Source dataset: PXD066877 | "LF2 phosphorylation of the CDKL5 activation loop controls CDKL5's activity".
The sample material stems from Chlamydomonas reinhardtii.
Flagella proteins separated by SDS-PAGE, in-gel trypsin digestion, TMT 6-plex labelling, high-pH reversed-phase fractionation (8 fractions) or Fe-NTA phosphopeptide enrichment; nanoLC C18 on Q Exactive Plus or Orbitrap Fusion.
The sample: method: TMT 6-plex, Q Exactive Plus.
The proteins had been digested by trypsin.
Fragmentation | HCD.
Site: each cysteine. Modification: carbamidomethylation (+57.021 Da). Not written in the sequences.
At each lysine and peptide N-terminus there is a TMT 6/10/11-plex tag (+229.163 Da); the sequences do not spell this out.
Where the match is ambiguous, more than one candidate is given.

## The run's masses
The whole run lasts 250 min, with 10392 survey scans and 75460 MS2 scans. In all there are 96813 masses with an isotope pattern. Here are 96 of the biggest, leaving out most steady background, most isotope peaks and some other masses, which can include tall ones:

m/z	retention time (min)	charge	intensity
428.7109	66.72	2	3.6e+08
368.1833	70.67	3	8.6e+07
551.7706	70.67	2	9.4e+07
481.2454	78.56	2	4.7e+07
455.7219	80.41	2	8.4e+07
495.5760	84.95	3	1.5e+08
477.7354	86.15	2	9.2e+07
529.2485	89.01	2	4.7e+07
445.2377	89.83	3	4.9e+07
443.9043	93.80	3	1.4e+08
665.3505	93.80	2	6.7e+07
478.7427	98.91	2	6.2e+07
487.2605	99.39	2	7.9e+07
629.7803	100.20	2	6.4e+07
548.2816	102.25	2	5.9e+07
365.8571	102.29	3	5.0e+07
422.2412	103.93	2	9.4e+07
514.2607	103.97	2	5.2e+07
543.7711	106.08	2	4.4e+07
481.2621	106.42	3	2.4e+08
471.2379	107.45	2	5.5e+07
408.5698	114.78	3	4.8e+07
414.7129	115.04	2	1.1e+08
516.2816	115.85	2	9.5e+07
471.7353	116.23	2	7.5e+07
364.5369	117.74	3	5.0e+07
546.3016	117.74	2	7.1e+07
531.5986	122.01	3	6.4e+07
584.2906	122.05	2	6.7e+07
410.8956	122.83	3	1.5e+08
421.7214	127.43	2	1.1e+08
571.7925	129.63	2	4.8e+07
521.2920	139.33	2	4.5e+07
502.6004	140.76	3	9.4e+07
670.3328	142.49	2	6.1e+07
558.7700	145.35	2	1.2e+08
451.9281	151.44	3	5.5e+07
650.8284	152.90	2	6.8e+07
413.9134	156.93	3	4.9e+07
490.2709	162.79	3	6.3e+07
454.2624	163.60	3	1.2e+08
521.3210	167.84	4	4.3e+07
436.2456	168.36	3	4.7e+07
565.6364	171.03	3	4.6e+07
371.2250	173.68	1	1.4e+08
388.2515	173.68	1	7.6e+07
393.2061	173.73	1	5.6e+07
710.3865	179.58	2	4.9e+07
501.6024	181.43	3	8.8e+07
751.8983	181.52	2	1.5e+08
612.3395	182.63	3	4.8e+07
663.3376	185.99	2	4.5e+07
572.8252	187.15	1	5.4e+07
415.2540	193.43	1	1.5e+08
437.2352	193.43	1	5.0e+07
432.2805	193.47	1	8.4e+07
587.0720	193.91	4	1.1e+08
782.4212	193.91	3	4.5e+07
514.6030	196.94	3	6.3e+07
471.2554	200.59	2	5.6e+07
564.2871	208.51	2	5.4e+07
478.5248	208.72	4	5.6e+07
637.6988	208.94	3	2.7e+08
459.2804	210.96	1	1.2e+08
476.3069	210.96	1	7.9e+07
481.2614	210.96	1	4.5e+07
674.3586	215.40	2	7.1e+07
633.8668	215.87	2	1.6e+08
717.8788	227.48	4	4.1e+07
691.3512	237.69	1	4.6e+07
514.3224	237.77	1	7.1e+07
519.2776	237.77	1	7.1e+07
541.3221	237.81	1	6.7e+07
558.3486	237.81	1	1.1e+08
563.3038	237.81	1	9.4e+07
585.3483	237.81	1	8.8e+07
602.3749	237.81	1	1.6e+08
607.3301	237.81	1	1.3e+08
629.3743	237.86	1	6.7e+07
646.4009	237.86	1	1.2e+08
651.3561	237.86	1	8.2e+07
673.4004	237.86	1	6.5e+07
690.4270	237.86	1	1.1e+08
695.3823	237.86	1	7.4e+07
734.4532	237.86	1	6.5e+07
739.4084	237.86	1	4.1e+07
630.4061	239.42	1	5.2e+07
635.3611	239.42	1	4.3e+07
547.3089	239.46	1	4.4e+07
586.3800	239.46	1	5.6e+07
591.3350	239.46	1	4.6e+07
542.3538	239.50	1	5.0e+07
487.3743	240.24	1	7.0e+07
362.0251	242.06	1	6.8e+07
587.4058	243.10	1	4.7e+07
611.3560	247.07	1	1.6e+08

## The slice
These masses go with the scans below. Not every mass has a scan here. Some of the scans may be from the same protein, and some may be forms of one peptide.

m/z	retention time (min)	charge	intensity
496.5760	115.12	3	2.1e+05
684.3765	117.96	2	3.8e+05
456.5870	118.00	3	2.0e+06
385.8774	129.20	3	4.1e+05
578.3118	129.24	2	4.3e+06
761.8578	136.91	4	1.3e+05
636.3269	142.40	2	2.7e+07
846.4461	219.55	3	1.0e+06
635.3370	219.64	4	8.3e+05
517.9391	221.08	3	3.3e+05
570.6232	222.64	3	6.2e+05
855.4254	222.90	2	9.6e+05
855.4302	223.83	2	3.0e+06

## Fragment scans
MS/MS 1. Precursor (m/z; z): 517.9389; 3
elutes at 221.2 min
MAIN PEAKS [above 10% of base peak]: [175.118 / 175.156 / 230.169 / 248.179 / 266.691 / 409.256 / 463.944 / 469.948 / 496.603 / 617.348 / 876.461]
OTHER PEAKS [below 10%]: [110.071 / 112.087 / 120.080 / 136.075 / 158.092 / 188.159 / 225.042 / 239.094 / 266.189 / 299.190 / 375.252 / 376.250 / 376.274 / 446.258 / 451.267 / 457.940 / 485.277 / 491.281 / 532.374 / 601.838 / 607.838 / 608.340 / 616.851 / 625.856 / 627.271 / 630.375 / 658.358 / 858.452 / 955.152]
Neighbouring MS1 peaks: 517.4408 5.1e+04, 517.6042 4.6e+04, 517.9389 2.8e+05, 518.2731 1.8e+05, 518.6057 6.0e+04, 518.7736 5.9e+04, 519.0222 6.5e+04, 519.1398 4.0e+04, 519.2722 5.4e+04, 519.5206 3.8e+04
Matched peaks: imm R-NH3 at 112.09; imm F at 120.08; y1-NH3 at 158.09; y1 at 175.12; cleaved tag at 230.17; y2++ at 266.69; b2-H3PO4 at 446.26; parent-H3PO4+++ at 485.28; parent-CH4SO+++ at 496.60; y2 at 532.37; b3-H2O at 627.27; y3-NH3 at 630.38
Likeliest peptide: S[Phospho]FTM[Oxidation]LDKR
Match probability: 0.45
Lower-ranked matches: anything else - 0.55

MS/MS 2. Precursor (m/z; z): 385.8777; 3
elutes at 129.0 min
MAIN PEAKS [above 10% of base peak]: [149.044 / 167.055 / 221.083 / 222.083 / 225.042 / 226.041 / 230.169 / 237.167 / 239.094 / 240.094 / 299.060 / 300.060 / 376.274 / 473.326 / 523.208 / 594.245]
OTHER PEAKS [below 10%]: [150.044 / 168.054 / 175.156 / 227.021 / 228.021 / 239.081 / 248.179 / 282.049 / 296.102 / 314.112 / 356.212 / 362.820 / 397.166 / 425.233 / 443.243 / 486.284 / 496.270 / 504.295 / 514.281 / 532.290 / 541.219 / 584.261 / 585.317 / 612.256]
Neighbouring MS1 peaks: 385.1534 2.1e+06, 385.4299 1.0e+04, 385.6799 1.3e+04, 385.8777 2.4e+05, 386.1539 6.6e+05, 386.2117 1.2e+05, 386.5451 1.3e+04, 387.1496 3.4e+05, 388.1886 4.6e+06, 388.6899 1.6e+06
Matched peaks: cleaved tag at 230.17; y2++ at 237.17; b2-H3PO4 at 356.21; y1 at 376.27; b1 at 397.17; b3-H3PO4 at 443.24; y2 at 473.33; b4-H3PO4 at 514.28; b3-H2O at 523.21; b3 at 541.22; a4 at 584.26; b5-H3PO4 at 585.32; b4-H2O at 594.25; b4 at 612.26
Likeliest peptide: S[Phospho]GSAAPK
Match probability: 0.99
Lower-ranked matches: none found

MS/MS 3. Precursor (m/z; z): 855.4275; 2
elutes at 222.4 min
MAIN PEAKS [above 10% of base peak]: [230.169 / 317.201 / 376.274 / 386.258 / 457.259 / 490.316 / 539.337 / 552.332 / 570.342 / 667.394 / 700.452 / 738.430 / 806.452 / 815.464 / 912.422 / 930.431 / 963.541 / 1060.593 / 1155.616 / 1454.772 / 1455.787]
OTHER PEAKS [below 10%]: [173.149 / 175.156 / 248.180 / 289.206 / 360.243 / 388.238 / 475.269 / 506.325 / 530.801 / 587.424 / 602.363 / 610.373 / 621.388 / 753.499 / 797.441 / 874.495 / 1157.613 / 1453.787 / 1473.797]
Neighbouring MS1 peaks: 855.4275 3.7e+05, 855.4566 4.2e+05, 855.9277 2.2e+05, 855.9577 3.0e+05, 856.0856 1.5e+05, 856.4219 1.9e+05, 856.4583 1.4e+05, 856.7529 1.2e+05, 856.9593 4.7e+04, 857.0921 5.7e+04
Matched peaks: cleaved tag at 230.17; a1 at 289.21; b1 at 317.20; a2 at 360.24; y1 at 376.27; b2 at 388.24; b3-H3PO4 at 457.26; y2 at 490.32; y4 at 700.45; b8-H3PO4 at 912.42; y9 at 1155.62
Likeliest peptide: SAS[Phospho]PGGEDPLNK
Match probability: 0.99
Lower-ranked matches: none found

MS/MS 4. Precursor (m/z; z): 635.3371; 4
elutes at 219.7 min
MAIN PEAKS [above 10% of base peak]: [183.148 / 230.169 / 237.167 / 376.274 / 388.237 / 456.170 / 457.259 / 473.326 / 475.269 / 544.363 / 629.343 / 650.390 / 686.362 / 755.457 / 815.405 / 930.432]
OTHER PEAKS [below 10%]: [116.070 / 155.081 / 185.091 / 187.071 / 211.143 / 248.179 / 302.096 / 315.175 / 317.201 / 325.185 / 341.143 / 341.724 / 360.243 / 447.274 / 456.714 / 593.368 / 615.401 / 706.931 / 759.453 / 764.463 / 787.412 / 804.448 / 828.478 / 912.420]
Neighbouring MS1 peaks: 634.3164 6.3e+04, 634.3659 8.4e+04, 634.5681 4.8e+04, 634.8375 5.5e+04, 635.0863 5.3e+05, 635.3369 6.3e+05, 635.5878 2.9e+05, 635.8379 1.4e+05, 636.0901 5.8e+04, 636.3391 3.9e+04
Matched peaks: internal PG at 155.08; internal PL-CO at 183.15; internal SP at 185.09; internal GE at 187.07; internal PL at 211.14; cleaved tag at 230.17; y2++ at 237.17; internal GED at 302.10; b1 at 317.20; internal PLN at 325.19; internal PGGE at 341.14; a2 at 360.24; y1 at 376.27; b2 at 388.24; a3 at 447.27; internal PGGED at 456.17; b3-H2O at 457.26; y2 at 473.33; b3 at 475.27; y3 at 544.36; y8-H3PO4++ at 593.37; y4 at 615.40; b5 at 629.34; y9-H3PO4++ at 650.39; b6 at 686.36; y10-H3PO4++ at 706.93; y11-H3PO4++ at 755.46; y6 at 759.45; a7 at 787.41; y11++ at 804.45; b7 at 815.41; y7-H3PO4 at 828.48; b8-H2O at 912.42; b8 at 930.43
Likeliest peptide: SASPGGEDPLNKS[Phospho]GSAAPK isolated at M+1
Match probability: 0.90
Lower-ranked matches: SASPGGEDPLNKSGS[Phospho]AAPK isolated at M+1 - 0.05

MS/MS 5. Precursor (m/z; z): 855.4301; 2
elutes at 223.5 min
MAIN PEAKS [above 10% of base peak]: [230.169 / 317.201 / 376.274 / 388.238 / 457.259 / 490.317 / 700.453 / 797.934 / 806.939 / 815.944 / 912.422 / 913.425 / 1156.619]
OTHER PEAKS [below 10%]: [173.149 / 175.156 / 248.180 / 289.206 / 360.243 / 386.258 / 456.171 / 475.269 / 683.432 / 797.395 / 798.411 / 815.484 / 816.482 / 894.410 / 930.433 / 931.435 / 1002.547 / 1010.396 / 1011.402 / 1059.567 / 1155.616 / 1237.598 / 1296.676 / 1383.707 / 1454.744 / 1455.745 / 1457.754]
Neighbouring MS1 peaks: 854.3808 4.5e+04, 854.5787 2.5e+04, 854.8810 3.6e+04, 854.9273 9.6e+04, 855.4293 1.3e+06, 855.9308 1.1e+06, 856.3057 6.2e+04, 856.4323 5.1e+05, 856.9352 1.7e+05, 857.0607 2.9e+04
The same precursor as scan 3. Recurring here: that scan's b1, b2, y1, y2, y4 and y9.
Matched peaks: cleaved tag at 230.17; a1 at 289.21; b1 at 317.20; a2 at 360.24; y1 at 376.27; b2 at 388.24; internal PGGED at 456.17; b3-H3PO4 at 457.26; y2 at 490.32; y4-NH3 at 683.43; y4 at 700.45; b7-H3PO4 at 797.40; y5 at 815.48; b8-H3PO4 at 912.42; b8 at 1010.40; b8 isotope at 1011.40; y9 at 1155.62
Likeliest peptide: SAS[Phospho]PGGEDPLNK
Match probability: 0.99
Lower-ranked matches: none found

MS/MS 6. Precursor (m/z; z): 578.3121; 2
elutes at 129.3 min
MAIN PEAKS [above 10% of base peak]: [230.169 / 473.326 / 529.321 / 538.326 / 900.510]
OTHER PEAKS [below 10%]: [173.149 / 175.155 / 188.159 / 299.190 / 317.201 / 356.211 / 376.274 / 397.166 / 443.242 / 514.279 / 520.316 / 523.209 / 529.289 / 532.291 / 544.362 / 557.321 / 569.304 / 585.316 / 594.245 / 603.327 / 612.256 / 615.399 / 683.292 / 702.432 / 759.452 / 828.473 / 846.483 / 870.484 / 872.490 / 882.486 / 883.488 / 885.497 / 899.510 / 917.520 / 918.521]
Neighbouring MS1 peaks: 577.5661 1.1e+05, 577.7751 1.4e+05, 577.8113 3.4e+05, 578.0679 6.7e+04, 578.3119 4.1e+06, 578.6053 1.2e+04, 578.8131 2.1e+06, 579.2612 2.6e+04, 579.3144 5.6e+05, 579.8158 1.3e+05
Same neutral mass as scan 2, at another charge and at about the same time. Shared peaks include scan 2's b1, b4, y1 and y2.
Matched peaks: cleaved tag at 230.17; b2-H3PO4 at 356.21; y1 at 376.27; b1 at 397.17; b3-H3PO4 at 443.24; y2 at 473.33; b4-H3PO4 at 514.28; b3-H2O at 523.21; parent-H3PO4++ at 529.32; y3 at 544.36; parent-H2O++ at 569.30; b5-H3PO4 at 585.32; b4-H2O at 594.25; b4 at 612.26; y4 at 615.40; b5 at 683.29; y5 at 702.43; y6 at 759.45
Likeliest peptide: S[Phospho]GSAAPK
Match probability: 0.99
Lower-ranked matches: none found

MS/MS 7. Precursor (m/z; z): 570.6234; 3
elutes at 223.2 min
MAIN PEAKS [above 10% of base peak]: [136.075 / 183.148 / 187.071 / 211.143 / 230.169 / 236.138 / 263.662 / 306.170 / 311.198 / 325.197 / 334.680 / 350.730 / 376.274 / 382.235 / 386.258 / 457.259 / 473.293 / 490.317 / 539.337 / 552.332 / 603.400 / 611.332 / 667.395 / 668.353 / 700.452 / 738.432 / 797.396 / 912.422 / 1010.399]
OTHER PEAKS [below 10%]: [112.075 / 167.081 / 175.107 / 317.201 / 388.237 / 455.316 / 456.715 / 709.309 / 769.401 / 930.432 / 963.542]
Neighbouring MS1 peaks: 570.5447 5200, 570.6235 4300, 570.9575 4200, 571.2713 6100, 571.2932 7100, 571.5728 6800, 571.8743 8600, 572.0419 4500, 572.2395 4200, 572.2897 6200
The same neutral mass as scan 5, in a different charge state and at about the same time. Shared peaks include that scan's b1, b2, b8, y1, y2 and y4.
Matched peaks: internal PL-CO at 183.15; internal GE at 187.07; internal PL at 211.14; cleaved tag at 230.17; b1 at 317.20; y4++ at 350.73; y1 at 376.27; b2 at 388.24; b3-H3PO4 at 457.26; y2-NH3 at 473.29; y2 at 490.32; y3 at 603.40; b5-H3PO4 at 611.33; b6-H3PO4 at 668.35; y4 at 700.45; b5 at 709.31; b7-H3PO4 at 797.40; b8-H3PO4 at 912.42; b8 at 1010.40
Likeliest peptide: SAS[Phospho]PGGEDPLNK
Match probability: 0.99
Lower-ranked matches: none found

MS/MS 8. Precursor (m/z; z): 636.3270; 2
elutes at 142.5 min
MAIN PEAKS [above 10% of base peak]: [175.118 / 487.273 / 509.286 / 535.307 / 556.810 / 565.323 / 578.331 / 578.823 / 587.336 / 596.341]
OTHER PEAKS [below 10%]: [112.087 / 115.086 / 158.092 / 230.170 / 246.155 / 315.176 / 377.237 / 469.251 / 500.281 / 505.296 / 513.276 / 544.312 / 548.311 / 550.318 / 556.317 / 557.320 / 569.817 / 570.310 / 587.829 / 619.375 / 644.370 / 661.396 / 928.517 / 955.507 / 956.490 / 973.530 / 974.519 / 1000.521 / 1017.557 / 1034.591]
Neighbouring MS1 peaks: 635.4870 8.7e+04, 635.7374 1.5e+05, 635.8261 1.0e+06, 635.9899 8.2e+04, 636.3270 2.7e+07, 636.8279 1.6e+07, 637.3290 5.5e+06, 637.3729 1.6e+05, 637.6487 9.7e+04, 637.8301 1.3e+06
Matched peaks: imm R-NH3 at 112.09; y1-NH3 at 158.09; y1 at 175.12; cleaved tag at 230.17; y2 at 246.16; y3-H2O at 315.18; b1 at 377.24; b7-H3PO4++ at 500.28; b2 at 505.30; y5-H3PO4 at 513.28; parent-H3PO4++ at 587.34; b3-NH3 at 644.37; b3 at 661.40; b6-H3PO4 at 928.52
Likeliest peptide: FQRPT[Phospho]SAR
Match probability: 0.55
Lower-ranked matches: FQRPTS[Phospho]AR - 0.35

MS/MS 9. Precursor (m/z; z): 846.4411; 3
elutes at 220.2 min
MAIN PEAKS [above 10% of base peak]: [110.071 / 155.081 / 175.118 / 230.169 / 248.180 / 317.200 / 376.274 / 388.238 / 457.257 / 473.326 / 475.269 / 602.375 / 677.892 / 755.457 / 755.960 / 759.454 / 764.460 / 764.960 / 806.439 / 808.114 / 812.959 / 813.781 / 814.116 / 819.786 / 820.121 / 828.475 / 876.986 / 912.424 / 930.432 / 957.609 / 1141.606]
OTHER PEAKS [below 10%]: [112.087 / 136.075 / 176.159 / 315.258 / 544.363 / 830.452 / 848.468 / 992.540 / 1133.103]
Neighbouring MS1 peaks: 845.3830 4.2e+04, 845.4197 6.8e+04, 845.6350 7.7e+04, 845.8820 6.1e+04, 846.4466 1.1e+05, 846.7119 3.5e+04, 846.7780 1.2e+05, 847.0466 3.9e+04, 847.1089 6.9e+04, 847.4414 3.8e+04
Against scan 7, this peptide measures about 827.45 Da heavier. Shared peaks include scan 7's b1, b2 and y1.
Matched peaks: cleaved tag at 230.17; b1 at 317.20; y1 at 376.27; b2 at 388.24; b3-H2O at 457.26; y2 at 473.33; b3 at 475.27; y3 at 544.36; y11-H3PO4++ at 755.46; y11-H3PO4++ isotope at 755.96; y6 at 759.45; b12++ at 806.44; parent-H3PO4+++ at 813.78; parent-H3PO4+++ isotope at 814.12; y7-H3PO4 at 828.48; b8-H2O at 912.42; b8 at 930.43
Likeliest peptide: SASPGGEDPLNKS[Phospho]GSAAPK
Match probability: 0.80
Lower-ranked matches: SASPGGEDPLNKSGS[Phospho]AAPK - 0.05

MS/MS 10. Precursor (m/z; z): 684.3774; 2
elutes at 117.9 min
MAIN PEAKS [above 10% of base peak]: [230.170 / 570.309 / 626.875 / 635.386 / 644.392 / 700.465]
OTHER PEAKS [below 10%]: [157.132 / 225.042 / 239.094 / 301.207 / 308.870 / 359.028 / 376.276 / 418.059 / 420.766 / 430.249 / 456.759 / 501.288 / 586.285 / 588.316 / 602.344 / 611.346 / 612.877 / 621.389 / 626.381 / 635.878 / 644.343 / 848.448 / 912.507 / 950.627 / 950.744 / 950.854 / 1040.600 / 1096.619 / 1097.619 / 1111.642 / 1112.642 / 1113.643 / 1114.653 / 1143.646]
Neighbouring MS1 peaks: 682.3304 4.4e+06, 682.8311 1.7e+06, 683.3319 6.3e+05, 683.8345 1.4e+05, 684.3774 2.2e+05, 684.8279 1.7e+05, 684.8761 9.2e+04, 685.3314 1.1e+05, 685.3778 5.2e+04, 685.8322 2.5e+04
Matched peaks: cleaved tag at 230.17; b1 at 301.21; y1 at 376.28; y6-H3PO4++ at 420.77; b2 at 430.25; b3 at 501.29; b4-H3PO4 at 570.31; parent-H3PO4++ at 635.39; y4 at 700.47
Likeliest peptide: AEAS[Phospho]PARK
Match probability: 0.98
Lower-ranked matches: none found

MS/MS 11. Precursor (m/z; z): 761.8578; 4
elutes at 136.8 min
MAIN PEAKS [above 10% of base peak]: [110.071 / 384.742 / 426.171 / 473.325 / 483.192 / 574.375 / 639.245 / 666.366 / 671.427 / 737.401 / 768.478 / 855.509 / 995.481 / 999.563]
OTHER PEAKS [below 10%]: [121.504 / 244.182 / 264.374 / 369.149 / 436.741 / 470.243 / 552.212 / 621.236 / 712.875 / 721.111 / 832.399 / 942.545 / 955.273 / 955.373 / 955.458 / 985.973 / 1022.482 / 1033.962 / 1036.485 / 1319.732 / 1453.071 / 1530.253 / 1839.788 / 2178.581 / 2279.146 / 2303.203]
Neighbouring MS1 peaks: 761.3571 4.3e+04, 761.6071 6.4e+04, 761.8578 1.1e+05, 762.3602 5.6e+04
Matched peaks: imm H at 110.07; b6++ at 436.74; y4 at 470.24; y6 at 666.37; y7 at 737.40
Likeliest peptide: AEQTGRPGPQSM[Oxidation]DGSVASS[Phospho]HAPVTHGR isolated at M+2
Match probability: 0.15
Lower-ranked matches: AEQTGRPGPQSM[Oxidation]DGSVAS[Phospho]SHAPVTHGR isolated at M+2 - 0.15; AEQTGRPGPQS[Phospho]M[Oxidation]DGSVASSHAPVTHGR isolated at M+2 - 0.10; AEQTGRPGPQSM[Oxidation]DGS[Phospho]VASSHAPVTHGR isolated at M+2 - 0.10; anything else - 0.50

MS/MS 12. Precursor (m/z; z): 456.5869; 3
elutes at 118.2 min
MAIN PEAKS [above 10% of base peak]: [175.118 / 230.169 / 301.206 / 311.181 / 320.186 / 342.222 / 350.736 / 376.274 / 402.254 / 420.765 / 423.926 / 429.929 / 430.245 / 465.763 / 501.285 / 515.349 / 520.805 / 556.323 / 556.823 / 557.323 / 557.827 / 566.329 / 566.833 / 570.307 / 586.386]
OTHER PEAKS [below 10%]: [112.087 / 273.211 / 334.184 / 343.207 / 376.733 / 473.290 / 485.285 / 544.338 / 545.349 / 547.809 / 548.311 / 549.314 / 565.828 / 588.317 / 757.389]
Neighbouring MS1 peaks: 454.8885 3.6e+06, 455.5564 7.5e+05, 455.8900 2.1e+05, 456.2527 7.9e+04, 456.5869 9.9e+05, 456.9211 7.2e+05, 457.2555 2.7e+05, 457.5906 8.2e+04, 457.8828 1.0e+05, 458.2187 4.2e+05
Same neutral mass as scan 10, at another charge and at about the same time. The peaks in common include scan 10's b1, b2, b3 and y1.
Matched peaks: imm R-NH3 at 112.09; cleaved tag at 230.17; a1 at 273.21; b1 at 301.21; y4-NH3++ at 342.22; y4++ at 350.74; y1 at 376.27; a2 at 402.25; y6-H3PO4++ at 420.77; parent-H3PO4+++ at 423.93; b2 at 430.25; a3 at 473.29; y7-H3PO4++ at 485.29; b3 at 501.29; y2-NH3 at 515.35; b4-H3PO4 at 570.31; y3-NH3 at 586.39
Likeliest peptide: AEAS[Phospho]PARK
Match probability: 0.99
Lower-ranked matches: none found

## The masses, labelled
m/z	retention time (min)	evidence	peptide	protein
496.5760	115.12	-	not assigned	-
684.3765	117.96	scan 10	AEAS[Phospho]PARK	TRAF3-interacting protein 1 (A8JBY2)
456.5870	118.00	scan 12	AEAS[Phospho]PARK	TRAF3-interacting protein 1 (A8JBY2)
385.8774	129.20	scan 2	S[Phospho]GSAAPK	TRAF3-interacting protein 1 (A8JBY2)
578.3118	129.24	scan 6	S[Phospho]GSAAPK	TRAF3-interacting protein 1 (A8JBY2)
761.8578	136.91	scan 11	AEQTGRPGPQSM[Oxidation]DGSVASS[Phospho]HAPVTHGR isolated at M+2 (only a guess)	Uncharacterized protein (A0A2K3CZ84), if the peptide is right
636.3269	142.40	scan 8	FQRPT[Phospho]SAR (site uncertain)	TRAF3-interacting protein 1 (A8JBY2)
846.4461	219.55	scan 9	SASPGGEDPLNKS[Phospho]GSAAPK (site uncertain)	TRAF3-interacting protein 1 (A8JBY2)
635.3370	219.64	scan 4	SASPGGEDPLNKS[Phospho]GSAAPK isolated at M+1 (site uncertain)	TRAF3-interacting protein 1 (A8JBY2)
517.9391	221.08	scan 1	S[Phospho]FTM[Oxidation]LDKR (only a guess)	Uncharacterized protein (A0A2K3CZ84), if the peptide is right
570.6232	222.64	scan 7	SAS[Phospho]PGGEDPLNK	TRAF3-interacting protein 1 (A8JBY2)
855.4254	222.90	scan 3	SAS[Phospho]PGGEDPLNK	TRAF3-interacting protein 1 (A8JBY2)
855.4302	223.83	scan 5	SAS[Phospho]PGGEDPLNK	TRAF3-interacting protein 1 (A8JBY2)

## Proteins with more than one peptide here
- Scans 2, 3, 4, 5, 6, 7, 8, 9, 10 and 12: 5 peptides of TRAF3-interacting protein 1 (CHLRE_11g467739v5, A8JBY2). These scans cover residues 167-174 and 241-267 of its 510 residues.